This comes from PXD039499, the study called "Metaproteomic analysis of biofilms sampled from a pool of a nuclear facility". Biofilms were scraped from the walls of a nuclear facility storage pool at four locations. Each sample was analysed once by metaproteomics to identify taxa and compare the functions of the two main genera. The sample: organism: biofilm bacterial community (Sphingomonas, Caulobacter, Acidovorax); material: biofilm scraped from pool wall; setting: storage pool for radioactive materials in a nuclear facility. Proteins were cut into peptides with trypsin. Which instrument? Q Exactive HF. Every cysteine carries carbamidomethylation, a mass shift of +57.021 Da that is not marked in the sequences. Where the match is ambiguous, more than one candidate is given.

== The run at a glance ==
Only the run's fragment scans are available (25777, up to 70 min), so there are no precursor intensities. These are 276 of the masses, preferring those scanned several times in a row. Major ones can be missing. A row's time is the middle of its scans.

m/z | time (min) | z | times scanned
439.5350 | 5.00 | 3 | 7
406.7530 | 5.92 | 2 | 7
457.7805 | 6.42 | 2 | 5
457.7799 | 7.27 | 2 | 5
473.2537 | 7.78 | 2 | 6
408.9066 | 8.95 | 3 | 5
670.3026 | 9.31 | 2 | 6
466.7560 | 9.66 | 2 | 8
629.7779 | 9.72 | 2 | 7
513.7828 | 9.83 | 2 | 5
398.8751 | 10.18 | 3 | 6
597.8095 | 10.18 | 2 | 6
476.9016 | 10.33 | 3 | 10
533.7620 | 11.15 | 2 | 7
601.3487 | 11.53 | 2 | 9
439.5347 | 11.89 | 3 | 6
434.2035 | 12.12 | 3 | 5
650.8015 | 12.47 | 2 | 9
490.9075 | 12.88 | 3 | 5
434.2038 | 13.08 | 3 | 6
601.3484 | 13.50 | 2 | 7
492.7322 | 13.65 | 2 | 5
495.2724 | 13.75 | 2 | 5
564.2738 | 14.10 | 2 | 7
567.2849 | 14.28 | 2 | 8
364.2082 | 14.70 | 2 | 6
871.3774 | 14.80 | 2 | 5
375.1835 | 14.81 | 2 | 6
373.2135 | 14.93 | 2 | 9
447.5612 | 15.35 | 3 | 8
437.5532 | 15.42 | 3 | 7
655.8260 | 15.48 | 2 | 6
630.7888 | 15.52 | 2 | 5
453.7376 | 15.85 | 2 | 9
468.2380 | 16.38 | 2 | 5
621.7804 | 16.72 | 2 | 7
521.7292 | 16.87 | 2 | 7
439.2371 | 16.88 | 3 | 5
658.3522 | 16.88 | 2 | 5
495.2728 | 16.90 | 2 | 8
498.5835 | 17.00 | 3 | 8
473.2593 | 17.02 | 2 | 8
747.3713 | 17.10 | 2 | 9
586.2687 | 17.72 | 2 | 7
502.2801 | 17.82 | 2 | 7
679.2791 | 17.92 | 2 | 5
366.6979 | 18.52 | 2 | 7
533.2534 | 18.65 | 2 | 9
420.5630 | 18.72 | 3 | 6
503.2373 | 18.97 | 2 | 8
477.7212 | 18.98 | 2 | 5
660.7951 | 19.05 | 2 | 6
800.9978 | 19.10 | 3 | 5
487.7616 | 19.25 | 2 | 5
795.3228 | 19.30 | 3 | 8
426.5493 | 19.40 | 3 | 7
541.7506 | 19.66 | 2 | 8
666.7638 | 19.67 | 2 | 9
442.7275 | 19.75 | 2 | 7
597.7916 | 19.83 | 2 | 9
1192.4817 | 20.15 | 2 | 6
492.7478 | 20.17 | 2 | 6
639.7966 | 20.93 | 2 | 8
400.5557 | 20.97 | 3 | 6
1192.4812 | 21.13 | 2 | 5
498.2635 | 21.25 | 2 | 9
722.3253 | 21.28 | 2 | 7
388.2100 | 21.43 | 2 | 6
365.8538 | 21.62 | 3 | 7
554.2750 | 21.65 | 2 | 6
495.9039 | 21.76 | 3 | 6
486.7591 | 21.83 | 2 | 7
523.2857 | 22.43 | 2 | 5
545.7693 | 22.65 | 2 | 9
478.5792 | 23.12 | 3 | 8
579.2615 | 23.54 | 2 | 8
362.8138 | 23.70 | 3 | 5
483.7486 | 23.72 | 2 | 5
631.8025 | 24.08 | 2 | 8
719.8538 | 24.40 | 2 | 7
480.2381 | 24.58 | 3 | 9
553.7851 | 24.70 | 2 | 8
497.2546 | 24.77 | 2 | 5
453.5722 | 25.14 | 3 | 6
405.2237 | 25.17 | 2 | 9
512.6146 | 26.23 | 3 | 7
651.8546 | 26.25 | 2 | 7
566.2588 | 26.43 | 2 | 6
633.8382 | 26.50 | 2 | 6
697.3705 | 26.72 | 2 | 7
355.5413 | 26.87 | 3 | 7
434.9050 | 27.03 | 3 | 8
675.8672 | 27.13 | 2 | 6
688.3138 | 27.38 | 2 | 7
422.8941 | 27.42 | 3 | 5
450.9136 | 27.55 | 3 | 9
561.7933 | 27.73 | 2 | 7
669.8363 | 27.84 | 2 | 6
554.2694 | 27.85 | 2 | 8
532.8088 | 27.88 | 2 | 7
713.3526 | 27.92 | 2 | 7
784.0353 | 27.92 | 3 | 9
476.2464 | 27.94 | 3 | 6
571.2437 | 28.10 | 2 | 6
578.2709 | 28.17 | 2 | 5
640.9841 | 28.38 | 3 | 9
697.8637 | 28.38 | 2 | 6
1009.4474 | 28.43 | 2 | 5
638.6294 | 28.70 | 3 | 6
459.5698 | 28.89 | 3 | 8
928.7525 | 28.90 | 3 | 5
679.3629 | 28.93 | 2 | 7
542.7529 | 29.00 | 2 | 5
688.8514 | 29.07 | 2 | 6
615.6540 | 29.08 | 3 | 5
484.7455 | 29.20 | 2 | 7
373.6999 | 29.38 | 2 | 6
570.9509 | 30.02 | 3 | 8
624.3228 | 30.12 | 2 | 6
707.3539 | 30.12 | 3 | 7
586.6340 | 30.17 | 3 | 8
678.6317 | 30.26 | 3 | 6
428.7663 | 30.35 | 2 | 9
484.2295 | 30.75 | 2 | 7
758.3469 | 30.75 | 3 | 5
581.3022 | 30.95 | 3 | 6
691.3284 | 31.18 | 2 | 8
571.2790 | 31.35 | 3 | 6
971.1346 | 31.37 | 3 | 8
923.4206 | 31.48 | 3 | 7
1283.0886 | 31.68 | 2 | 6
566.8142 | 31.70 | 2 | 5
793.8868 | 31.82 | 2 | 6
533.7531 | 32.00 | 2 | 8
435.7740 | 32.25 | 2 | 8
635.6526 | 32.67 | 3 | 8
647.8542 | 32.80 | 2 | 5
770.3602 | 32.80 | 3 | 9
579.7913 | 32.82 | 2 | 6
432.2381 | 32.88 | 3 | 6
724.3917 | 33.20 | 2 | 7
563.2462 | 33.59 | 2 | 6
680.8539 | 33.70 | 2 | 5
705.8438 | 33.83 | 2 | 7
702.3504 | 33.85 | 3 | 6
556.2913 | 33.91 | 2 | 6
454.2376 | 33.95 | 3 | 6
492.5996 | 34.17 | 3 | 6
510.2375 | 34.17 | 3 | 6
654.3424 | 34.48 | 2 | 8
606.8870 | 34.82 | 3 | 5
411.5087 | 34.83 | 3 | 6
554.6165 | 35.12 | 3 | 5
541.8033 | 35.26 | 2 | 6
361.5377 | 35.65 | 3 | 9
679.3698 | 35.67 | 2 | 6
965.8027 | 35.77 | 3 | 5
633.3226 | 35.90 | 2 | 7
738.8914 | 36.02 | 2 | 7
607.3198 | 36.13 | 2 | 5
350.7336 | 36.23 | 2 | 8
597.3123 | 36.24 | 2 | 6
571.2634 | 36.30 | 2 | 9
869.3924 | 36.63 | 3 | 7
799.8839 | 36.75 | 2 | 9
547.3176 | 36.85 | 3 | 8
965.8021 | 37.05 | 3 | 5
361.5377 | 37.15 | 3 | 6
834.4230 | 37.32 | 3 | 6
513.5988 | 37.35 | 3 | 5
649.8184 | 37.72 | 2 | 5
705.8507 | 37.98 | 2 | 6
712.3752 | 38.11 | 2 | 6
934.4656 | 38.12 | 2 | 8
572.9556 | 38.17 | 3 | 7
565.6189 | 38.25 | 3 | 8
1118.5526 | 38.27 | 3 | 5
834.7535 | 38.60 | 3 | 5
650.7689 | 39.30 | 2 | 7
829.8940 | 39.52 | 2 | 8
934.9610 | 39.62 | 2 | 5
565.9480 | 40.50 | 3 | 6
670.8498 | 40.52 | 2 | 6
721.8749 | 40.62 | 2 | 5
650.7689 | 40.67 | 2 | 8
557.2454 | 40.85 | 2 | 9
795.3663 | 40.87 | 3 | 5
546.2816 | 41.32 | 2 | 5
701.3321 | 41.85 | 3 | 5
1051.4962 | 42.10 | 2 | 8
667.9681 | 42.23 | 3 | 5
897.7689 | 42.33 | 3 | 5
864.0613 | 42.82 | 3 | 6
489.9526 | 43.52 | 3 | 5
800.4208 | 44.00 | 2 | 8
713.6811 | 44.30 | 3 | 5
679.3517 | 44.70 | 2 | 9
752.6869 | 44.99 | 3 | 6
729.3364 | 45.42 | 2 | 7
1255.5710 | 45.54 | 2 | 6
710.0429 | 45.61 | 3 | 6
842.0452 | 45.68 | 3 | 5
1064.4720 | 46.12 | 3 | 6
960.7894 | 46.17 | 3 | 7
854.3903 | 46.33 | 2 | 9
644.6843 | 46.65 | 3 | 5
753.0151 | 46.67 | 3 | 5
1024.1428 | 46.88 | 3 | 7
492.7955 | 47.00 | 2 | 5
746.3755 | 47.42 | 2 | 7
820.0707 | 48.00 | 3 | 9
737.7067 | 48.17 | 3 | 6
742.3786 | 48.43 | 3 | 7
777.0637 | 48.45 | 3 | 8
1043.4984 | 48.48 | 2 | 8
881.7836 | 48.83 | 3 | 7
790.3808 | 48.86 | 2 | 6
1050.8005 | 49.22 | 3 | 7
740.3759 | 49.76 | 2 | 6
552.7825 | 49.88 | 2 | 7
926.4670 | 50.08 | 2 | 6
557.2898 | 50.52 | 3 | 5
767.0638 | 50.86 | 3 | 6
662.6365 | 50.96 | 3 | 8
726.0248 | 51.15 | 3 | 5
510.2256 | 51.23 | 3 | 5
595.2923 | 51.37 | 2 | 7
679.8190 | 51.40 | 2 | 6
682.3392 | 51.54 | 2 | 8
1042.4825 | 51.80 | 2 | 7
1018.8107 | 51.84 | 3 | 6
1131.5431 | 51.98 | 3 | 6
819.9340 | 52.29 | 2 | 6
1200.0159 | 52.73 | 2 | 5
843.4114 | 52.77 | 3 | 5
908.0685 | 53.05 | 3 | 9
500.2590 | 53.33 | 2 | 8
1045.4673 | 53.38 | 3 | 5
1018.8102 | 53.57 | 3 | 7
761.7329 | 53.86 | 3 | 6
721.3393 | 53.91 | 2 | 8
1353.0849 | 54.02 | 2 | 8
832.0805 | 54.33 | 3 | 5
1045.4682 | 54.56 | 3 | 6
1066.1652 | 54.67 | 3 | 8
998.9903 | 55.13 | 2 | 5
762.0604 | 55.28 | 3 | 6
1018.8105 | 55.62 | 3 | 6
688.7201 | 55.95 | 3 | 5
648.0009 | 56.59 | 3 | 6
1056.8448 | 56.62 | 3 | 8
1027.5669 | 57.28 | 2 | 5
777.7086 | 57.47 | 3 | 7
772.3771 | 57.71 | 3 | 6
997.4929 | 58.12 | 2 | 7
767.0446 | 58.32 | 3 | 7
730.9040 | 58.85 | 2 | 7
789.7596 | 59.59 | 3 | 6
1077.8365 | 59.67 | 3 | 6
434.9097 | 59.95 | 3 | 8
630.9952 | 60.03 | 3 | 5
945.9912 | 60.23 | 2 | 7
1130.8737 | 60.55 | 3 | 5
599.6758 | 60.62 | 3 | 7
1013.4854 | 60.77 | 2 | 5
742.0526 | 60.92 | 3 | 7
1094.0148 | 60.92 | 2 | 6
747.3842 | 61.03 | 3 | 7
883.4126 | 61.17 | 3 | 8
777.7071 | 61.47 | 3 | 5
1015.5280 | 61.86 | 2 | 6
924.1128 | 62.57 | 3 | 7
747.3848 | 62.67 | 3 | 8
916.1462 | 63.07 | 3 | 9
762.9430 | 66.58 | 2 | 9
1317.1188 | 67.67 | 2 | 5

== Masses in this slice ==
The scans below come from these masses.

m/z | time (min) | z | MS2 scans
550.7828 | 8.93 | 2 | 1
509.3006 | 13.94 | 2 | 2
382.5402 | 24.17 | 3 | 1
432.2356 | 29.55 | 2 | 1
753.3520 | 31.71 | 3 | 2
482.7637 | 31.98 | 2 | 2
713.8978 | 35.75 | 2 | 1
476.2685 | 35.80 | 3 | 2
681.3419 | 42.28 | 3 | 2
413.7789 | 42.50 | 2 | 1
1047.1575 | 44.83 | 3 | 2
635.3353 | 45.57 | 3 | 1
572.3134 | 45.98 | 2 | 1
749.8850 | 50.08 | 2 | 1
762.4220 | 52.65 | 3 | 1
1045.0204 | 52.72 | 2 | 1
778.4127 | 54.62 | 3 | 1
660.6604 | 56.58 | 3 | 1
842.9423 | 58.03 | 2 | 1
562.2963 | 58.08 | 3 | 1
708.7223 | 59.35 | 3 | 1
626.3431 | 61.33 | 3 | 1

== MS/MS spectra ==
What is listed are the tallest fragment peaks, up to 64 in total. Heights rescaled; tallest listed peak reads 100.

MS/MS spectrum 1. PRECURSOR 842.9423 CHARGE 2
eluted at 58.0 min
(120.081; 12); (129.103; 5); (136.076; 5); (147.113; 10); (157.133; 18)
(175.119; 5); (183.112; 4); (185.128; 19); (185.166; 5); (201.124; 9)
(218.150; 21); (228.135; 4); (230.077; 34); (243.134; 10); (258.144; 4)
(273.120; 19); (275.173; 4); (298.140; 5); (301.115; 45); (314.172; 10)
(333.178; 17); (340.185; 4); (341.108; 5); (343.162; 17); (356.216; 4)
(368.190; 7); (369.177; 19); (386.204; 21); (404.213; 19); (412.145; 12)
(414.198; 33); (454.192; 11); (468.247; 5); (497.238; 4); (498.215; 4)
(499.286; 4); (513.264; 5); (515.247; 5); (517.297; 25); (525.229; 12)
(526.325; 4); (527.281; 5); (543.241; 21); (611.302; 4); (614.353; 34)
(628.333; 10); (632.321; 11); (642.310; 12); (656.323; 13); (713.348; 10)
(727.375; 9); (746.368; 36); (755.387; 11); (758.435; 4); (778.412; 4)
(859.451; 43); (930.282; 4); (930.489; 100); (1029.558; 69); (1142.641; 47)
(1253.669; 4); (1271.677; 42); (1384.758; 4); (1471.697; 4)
Peptide candidates:
  GGDALELVAINDLADAK (favoured, 75%)
  GEGGLELVAINDLADAK (outside chance, 25%)
Another sequence also explains some of the peaks.
Peak annotations (first sequence): y1 147.113; y2 218.150; y3 333.178; y4 404.213; y5 517.297; y6 632.321; y7 746.368; y8 859.451; y9 930.489; y10 1029.558; y11 1142.641; y12 1271.677; y13 1384.758; b3 230.077; b4 301.115; b5 414.198; b6 543.241; b7 656.323; b8 755.387; y1-H2O 129.103; y2-NH3 201.124; y4-H2O 386.204; y5-H2O 499.286; y12-H2O 1253.669; b6-H2O 525.229; a4 273.120; a6 515.247; a7 628.333; int AL-CO 157.133; int AL 185.128; int IN 228.135; int LE 243.134; int ALE 314.172; int IND 343.162; int LEL 356.216

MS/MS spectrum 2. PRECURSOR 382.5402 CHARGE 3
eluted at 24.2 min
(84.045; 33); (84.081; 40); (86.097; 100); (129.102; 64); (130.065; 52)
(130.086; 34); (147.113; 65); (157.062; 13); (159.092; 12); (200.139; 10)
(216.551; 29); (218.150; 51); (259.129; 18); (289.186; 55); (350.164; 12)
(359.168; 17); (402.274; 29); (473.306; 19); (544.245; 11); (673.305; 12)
Peptide candidates:
  SDRWQALAAK (secure, 99%)
Peak annotations: y1 147.113; y2 218.150; y3 289.186; y4 402.274; y5 473.306; b3 359.168; b5 673.305; y1-H2O 129.102; y1-NH3 130.086; y2-H2O 200.139; immonium Q-NH3 84.045; immonium K-NH3 84.081; immonium L/I 86.097; immonium W 159.092

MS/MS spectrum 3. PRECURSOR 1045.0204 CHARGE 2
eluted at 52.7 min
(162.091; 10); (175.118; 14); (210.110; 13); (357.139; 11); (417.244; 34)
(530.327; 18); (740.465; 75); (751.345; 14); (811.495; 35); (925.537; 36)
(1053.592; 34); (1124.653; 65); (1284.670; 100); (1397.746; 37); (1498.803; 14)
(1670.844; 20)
Peptide candidates:
  DTTTGDTLCAQNAPIILER (secure, 99%)
Peak annotations: y1 175.118; y3 417.244; y4 530.327; y6 740.465; y7 811.495; y8 925.537; y9 1053.592; y10 1124.653; y11 1284.670; y12 1397.746; y13 1498.803; y15 1670.844

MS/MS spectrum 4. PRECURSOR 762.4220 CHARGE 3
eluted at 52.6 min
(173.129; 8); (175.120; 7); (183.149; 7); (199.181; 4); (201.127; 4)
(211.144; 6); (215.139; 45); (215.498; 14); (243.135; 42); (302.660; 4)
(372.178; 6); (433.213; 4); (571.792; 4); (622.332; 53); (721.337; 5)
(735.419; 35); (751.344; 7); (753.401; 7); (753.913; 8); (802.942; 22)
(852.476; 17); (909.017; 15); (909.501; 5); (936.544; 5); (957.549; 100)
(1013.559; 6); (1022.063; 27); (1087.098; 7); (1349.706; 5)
Peptide candidates:
  LEEPLVVRPTSETVIGTAFAR (secure, 99%)
Peak annotations: y1 175.120; y6 622.332; y7 735.419; y13 1349.706; y14++ 753.401; y15++ 802.942; y16++ 852.476; y17++ 909.017; y18++ 957.549; y19++ 1022.063; b2 243.135; b3 372.178; b8 936.544; y6-H2O++ 302.660; y19-NH3++ 1013.559; a2 215.139; int PL-CO 183.149; int PL 211.144

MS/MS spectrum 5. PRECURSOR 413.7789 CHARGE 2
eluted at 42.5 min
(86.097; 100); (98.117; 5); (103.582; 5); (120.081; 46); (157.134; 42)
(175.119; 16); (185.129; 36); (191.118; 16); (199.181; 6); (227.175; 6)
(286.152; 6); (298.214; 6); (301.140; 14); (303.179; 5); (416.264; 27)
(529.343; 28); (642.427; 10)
Peptide candidates:
  LALLIQR (probable, 90%)
  ALLLLQR (outside chance, 10%)
Another sequence also explains some of the peaks.
Peak annotations (first sequence): y1 175.119; y2 303.179; y3 416.264; y4 529.343; y5 642.427; b2 185.129; b3 298.214; y2-NH3 286.152; a2 157.134; int LL-CO 199.181; int LL 227.175; immonium L/I 86.097

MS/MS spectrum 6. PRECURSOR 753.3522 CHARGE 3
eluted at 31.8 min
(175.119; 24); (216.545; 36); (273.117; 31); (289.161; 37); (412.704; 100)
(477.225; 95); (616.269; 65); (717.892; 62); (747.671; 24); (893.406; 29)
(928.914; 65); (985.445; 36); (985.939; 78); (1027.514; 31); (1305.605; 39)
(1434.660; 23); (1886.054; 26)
Peptide candidates:
  SGQIAALDRDYDEYRSENR (probable, 90%)
Peak annotations: y1 175.119; y2 289.161; y6++ 412.704; y7++ 477.225; y9++ 616.269; b3 273.117; b10 1027.514; b12 1305.605; b13 1434.660; b17++ 985.445; parent-NH3+++ 747.671; b17++ isotope 985.939

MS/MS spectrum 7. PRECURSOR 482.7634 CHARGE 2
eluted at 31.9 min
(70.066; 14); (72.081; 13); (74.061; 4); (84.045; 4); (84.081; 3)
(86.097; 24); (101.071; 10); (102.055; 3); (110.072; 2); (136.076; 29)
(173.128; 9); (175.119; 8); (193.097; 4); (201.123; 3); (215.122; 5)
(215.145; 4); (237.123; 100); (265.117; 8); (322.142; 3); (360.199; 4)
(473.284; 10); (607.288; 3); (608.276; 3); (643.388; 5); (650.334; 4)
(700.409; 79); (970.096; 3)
Peptide candidates:
  TYGGLLQGR (probable, 95%)
Peak annotations: y1 175.119; y3 360.199; y4 473.284; y6 643.388; y7 700.409; b2 265.117; b3 322.142; a1 74.061; a2 237.123; immonium Q-NH3 84.045; immonium L/I 86.097; immonium Q 101.071; immonium Y 136.076

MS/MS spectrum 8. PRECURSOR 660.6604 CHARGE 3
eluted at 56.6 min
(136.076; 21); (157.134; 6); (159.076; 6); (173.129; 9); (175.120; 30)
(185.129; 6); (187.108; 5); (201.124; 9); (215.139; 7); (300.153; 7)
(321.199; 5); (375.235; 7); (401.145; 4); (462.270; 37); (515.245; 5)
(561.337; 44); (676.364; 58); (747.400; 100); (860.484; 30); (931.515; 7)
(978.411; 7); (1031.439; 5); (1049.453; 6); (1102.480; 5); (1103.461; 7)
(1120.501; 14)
Peptide candidates:
  AGGDTLANYDAAIADVSSIR (secure, 99%)
Peak annotations: y1 175.120; y3 375.235; y4 462.270; y5 561.337; y6 676.364; y7 747.400; y8 860.484; y9 931.515; b6 515.245; b10 978.411; b11 1049.453; b12 1120.501; b11-H2O 1031.439; b12-H2O 1102.480; b12-NH3 1103.461; int LA-CO 157.134; int SI-CO 173.129; int LA 185.129; int VS 187.108; int SI 201.124; int TL 215.139; int IAD 300.153; immonium Y 136.076

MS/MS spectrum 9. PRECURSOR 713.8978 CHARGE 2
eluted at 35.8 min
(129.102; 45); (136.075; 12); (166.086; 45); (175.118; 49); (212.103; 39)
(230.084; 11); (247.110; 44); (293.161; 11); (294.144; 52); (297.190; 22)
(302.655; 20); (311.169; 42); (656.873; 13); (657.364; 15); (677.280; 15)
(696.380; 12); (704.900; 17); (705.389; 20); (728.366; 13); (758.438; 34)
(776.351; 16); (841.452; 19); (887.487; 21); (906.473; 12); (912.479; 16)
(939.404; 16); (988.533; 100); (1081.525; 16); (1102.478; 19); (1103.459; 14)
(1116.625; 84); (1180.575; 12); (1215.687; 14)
Peptide candidates:
  NPVKTEELLLDR (secure, 99%)
Peak annotations: y1 175.118; y6 758.438; y7 887.487; y8 988.533; y9 1116.625; y10 1215.687; y11++ 656.873; b2 212.103; b3 311.169; b3-H2O 293.161; b3-NH3 294.144; parent-H2O++ 704.900; parent-NH3++ 705.389

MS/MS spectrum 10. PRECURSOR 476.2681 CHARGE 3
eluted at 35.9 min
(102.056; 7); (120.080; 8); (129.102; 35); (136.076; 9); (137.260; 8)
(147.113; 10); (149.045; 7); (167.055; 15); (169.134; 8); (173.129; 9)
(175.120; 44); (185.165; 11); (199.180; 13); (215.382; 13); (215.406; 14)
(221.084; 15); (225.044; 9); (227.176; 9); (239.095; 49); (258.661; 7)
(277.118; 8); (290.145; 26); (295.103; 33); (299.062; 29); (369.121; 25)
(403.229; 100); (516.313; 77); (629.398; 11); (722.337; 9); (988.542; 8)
Peptide candidates:
  NPVKTEELLLDR (secure, 99%)
Peak annotations: y1 175.120; y2 290.145; y3 403.229; y4 516.313; y4++ 258.661; y5 629.398; y8 988.542; int LL-CO 199.180; int LL 227.176; immonium E 102.056

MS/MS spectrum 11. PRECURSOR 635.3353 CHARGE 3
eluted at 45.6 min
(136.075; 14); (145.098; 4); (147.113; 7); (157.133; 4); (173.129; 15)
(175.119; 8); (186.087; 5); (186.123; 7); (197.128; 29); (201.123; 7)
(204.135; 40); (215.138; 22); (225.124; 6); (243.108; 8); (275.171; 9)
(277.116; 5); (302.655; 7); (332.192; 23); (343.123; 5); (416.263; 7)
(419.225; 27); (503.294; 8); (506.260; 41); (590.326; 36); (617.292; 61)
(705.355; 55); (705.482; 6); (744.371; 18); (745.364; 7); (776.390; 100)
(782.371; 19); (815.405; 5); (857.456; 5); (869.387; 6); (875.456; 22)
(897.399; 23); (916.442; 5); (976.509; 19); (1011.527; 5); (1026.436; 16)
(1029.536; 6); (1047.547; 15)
Peptide candidates:
  MNKQELIATVADSSGLAR (secure, 99%)
Peak annotations: y1 175.119; y4 416.263; y5 503.294; y6 590.326; y7 705.355; y8 776.390; y9 875.456; y10 976.509; y11 1047.547; b6 744.371; b7 857.456; b9 1029.536; b9-H2O 1011.527; int TV-CO 173.129; int TV 201.123

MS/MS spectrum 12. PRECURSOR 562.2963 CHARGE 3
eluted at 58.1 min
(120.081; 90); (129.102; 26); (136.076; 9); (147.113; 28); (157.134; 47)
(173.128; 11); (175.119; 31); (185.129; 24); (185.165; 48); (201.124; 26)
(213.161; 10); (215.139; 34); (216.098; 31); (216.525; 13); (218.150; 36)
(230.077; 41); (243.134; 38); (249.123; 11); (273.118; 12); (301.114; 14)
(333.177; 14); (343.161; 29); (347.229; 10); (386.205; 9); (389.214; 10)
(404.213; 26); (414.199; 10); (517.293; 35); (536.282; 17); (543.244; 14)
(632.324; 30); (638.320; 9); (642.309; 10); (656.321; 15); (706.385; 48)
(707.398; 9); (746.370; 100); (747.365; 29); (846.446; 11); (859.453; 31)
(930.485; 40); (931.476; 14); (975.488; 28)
Peptide candidates:
  GGDALELVAINDLADAK (uncertain, 50%)
  GEGGLELVAINDLADAK (uncertain, 45%)
Another sequence also explains some of the peaks.
Peak annotations (first sequence): y1 147.113; y2 218.150; y3 333.177; y4 404.213; y5 517.293; y6 632.324; y7 746.370; y8 859.453; y9 930.485; b3 230.077; b4 301.114; b5 414.199; b6 543.244; b7 656.321; y1-H2O 129.102; y2-NH3 201.124; y4-H2O 386.205; b7-H2O 638.320; a4 273.118; int AL-CO 157.134; int AL 185.129; int LV-CO 185.165; int LV 213.161; int LE-CO 215.139; int LE 243.134; int IND 343.161

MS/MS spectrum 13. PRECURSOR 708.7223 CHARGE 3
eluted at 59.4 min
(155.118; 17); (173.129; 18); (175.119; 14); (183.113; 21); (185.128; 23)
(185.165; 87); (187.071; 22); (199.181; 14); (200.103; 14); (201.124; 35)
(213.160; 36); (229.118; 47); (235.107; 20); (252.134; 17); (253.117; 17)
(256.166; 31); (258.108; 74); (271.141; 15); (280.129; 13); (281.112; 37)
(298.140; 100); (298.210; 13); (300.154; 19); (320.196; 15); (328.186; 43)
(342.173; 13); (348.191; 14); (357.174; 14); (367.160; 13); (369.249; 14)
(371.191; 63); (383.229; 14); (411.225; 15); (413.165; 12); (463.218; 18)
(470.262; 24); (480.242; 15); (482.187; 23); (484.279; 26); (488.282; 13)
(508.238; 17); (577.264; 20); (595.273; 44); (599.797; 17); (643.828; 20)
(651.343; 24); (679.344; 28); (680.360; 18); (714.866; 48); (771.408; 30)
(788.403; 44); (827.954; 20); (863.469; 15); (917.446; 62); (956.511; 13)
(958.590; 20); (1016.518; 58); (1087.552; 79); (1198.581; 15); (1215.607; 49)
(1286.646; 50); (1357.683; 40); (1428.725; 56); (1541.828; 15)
Peptide candidates:
  VLDAALIAAAQAVEHYEIAR (secure, 99%)
Peak annotations: y1 175.119; y4 488.282; y5 651.343; y6 788.403; y7 917.446; y8 1016.518; y9 1087.552; y10 1215.607; y11 1286.646; y11++ 643.828; y12 1357.683; y12++ 679.344; y13 1428.725; y13++ 714.866; y14++ 771.408; y15++ 827.954; y16++ 863.469; b2 213.160; b3 328.186; b5 470.262; y10-NH3 1198.581; y10-NH3++ 599.797; a2 185.165; int AL 185.128; int DA 187.071; int AQ 200.103; int LD-CO 201.124; int LD 229.118; int AAL 256.166; int DAA 258.108; int AAQ 271.141; int ALI 298.210; int LDA 300.154; int AALI 369.249; int LDAA 371.191

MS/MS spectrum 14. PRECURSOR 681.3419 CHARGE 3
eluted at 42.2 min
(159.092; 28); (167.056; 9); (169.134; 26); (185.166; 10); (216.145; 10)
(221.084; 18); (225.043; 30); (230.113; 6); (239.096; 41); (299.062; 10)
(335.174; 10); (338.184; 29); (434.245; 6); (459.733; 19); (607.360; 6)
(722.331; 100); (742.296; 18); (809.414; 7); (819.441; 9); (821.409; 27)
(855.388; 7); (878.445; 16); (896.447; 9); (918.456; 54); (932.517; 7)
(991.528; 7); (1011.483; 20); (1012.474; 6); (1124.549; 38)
Peptide candidates:
  IGVISHDSSIDPVGACVGMK (probable, 90%)
Peak annotations: y3 335.174; y4 434.245; y7 722.331; y8 821.409; y9 918.456; y9++ 459.733; b6 607.360; b8 809.414; b9 896.447; b11 1124.549; b9-H2O 878.445; b10-H2O 991.528; int ISH 338.184

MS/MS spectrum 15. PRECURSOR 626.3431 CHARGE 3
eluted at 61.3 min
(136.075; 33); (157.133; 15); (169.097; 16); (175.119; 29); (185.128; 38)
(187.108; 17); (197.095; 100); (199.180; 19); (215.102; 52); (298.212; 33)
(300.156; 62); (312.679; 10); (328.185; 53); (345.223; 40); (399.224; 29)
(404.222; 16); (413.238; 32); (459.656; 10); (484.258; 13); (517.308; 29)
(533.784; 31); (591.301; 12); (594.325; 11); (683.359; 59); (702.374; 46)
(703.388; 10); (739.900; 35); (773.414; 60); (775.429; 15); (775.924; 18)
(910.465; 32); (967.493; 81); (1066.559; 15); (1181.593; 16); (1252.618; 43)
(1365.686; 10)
Peptide candidates:
  VDLAIIADVGHALEDAVR (secure, 99%)
Peak annotations: y1 175.119; y3 345.223; y6 702.374; y7 773.414; y8 910.465; y9 967.493; y10 1066.559; y10++ 533.784; y11 1181.593; y11++ 591.301; y12 1252.618; y13++ 683.359; y14++ 739.900; y15++ 775.429; b2 215.102; b3 328.185; b4 399.224; b2-H2O 197.095; a2 187.108; int LA-CO 157.133; int LA 185.128; int LAI 298.212; int DLA 300.156; int DLAI 413.238; y15++ isotope 775.924

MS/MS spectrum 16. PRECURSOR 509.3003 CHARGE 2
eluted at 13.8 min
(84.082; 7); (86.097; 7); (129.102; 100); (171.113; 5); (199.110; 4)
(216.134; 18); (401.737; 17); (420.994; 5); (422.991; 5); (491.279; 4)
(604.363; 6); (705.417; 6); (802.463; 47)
Peptide candidates:
  SKPTISSGLK (probable, 90%)
Peak annotations: y5 491.279; y6 604.363; y7 705.417; y8 802.463; y8++ 401.737; b2 216.134; y1-H2O 129.102; b2-NH3 199.110; int GL 171.113; immonium K-NH3 84.082; immonium L/I 86.097

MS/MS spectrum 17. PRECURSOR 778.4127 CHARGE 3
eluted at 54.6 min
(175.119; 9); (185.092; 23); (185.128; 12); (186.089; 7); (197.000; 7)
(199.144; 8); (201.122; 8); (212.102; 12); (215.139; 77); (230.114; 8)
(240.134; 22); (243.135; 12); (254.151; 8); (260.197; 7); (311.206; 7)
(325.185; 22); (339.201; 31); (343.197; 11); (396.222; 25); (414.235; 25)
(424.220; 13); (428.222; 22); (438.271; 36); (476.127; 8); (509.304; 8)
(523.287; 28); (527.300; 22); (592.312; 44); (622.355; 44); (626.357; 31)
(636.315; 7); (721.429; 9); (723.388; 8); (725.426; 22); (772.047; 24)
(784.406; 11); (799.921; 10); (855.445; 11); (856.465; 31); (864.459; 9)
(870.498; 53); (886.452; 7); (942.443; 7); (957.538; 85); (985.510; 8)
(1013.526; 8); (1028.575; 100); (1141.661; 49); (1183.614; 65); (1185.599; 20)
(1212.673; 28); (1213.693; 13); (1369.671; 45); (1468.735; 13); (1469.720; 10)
Peptide candidates:
  ELPSPAAVVVGEPTEMVVVSGHK at M+1 (secure, 99%)
Peak annotations: y4 428.222; y5 527.300; y6 626.357; y7 725.426; y8 856.465; y9 985.510; y11 1183.614; y11++ 592.312; y13 1369.671; y14 1468.735; y15++ 784.406; b2 243.135; a2 215.139; int PAA 240.134; int PAAV 339.201; int VVSG 343.197; int PSPAA 424.220; int PAAVV 438.271; int PSPAAV 523.287

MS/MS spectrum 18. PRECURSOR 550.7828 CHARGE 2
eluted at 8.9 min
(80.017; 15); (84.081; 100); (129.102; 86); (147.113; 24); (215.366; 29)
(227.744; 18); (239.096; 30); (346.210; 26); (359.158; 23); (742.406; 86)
Peptide candidates:
  KDDPAEVAQK (probable, 90%)
Peak annotations: y1 147.113; y3 346.210; y7 742.406; b3 359.158; y1-H2O 129.102; immonium K-NH3 84.081

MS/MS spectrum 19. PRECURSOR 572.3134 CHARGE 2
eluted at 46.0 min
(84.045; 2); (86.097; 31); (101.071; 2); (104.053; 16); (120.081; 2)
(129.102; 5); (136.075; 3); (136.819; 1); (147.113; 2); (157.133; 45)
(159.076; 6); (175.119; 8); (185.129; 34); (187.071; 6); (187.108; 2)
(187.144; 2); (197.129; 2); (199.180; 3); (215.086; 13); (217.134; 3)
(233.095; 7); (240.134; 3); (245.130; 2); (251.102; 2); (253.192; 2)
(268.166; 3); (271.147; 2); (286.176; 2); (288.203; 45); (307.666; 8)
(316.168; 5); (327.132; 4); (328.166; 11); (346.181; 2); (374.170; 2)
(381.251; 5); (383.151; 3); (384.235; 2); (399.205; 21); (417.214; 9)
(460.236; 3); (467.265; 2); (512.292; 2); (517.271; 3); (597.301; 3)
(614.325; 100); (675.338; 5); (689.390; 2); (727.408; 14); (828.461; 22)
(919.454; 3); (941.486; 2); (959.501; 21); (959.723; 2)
Peptide candidates:
  AIMTLPGGDLR (secure, 99%)
Peak annotations: y1 175.119; y2 288.203; y5 517.271; y6 614.325; y6++ 307.666; y7 727.408; y8 828.461; y9 959.501; b2 185.129; b3 316.168; b4 417.214; y6-NH3 597.301; y9-H2O 941.486; b4-H2O 399.205; b5-H2O 512.292; a2 157.133; int MT-H2O 215.086; int MT 233.095; int IM 245.130; int LPG 268.166; int PGGD 327.132; int IMT-H2O 328.166; int IMT 346.181; immonium L/I 86.097; immonium M 104.053

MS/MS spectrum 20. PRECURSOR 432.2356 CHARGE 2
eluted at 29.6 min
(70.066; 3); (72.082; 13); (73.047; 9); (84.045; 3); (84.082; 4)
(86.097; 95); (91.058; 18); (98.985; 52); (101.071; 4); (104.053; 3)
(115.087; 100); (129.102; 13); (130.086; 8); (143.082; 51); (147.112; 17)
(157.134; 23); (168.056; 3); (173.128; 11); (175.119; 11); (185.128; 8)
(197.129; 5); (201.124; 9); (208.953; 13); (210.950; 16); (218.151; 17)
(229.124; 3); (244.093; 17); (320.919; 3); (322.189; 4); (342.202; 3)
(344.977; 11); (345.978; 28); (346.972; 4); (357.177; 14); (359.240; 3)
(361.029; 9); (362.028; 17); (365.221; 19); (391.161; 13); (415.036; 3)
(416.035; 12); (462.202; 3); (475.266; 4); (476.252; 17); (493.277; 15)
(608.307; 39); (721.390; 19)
Peptide candidates:
  AALDQFAK (secure, 99%)
Peak annotations: y1 147.112; y2 218.151; y3 365.221; y4 493.277; y5 608.307; y6 721.390; b2 143.082; y1-H2O 129.102; y1-NH3 130.086; y2-NH3 201.124; y4-H2O 475.266; y4-NH3 476.252; a2 115.087; int AL-CO 157.134; int AL 185.128; int DQ 244.093; int LDQ 357.177; int DQF 391.161; int DQFA 462.202; immonium Q-NH3 84.045; immonium K-NH3 84.082; immonium L/I 86.097; immonium Q 101.071

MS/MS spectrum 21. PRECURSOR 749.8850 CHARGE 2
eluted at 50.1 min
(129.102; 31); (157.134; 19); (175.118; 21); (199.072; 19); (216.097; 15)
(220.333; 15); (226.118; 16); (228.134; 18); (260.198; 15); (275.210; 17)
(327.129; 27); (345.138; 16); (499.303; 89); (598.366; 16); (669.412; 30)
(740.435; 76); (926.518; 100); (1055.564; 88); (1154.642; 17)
Peptide candidates:
  DTQVEWAAVPGAVR (secure, 99%)
Peak annotations: y1 175.118; y5 499.303; y6 598.366; y7 669.412; y8 740.435; y9 926.518; y10 1055.564; y11 1154.642; b3 345.138; b2-H2O 199.072; b3-H2O 327.129; int PGA 226.118; int QV 228.134

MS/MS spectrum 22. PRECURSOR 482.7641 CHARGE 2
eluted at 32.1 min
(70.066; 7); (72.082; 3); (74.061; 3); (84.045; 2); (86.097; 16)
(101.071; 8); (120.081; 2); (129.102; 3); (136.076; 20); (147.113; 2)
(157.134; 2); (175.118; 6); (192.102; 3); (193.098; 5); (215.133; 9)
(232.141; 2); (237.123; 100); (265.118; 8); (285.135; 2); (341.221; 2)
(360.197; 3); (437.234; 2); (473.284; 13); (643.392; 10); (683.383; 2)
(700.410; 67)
The same precursor as scan 7 and at about the same time. The peaks in common include that scan's b2, y1, y3, y4, y6 and y7.
Peptide candidates:
  TYGGLLQGR (secure, 98%)
Peak annotations: y1 175.118; y2 232.141; y3 360.197; y4 473.284; y6 643.392; y7 700.410; b2 265.118; y7-NH3 683.383; a1 74.061; a2 237.123; int GGLL 341.221; immonium Q-NH3 84.045; immonium L/I 86.097; immonium Q 101.071; immonium Y 136.076

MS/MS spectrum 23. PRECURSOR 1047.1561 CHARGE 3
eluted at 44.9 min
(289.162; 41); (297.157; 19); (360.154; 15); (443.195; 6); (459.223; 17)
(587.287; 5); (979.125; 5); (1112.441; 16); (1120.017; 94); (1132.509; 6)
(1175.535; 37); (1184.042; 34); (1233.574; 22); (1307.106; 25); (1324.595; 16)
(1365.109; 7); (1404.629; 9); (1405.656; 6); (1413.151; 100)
Peptide candidates:
  VSQPDFVQPYQRPASDVICQEYQDNR (probable, 90%)
Peak annotations: y2 289.162; y8 1112.441; y10 1324.595; y18++ 1120.017; y19++ 1184.042; y20++ 1233.574; y21++ 1307.106; y23++ 1413.151; y19-NH3++ 1175.535; y23-NH3++ 1404.629; b3-H2O 297.157; int PDF 360.154; int PDFV 459.223

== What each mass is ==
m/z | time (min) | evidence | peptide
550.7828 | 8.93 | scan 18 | KDDPAEVAQK
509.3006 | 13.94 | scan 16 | SKPTISSGLK
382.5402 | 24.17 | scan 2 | SDRWQALAAK
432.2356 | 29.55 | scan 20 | AALDQFAK
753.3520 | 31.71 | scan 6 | SGQIAALDRDYDEYRSENR
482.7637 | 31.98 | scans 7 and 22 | TYGGLLQGR
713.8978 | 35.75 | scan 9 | NPVKTEELLLDR
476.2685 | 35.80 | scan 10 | NPVKTEELLLDR
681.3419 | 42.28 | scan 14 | IGVISHDSSIDPVGACVGMK
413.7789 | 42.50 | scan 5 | LALLIQR
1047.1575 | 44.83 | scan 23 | VSQPDFVQPYQRPASDVICQEYQDNR
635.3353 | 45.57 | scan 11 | MNKQELIATVADSSGLAR
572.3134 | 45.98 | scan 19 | AIMTLPGGDLR
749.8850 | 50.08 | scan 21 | DTQVEWAAVPGAVR
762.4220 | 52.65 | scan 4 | LEEPLVVRPTSETVIGTAFAR
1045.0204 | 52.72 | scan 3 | DTTTGDTLCAQNAPIILER
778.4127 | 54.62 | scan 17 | ELPSPAAVVVGEPTEMVVVSGHK at M+1
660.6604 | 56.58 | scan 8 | AGGDTLANYDAAIADVSSIR
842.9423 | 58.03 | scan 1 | GGDALELVAINDLADAK (uncertain)
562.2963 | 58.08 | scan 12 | GGDALELVAINDLADAK (uncertain)
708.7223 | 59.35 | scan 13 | VLDAALIAAAQAVEHYEIAR
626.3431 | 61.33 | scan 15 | VDLAIIADVGHALEDAVR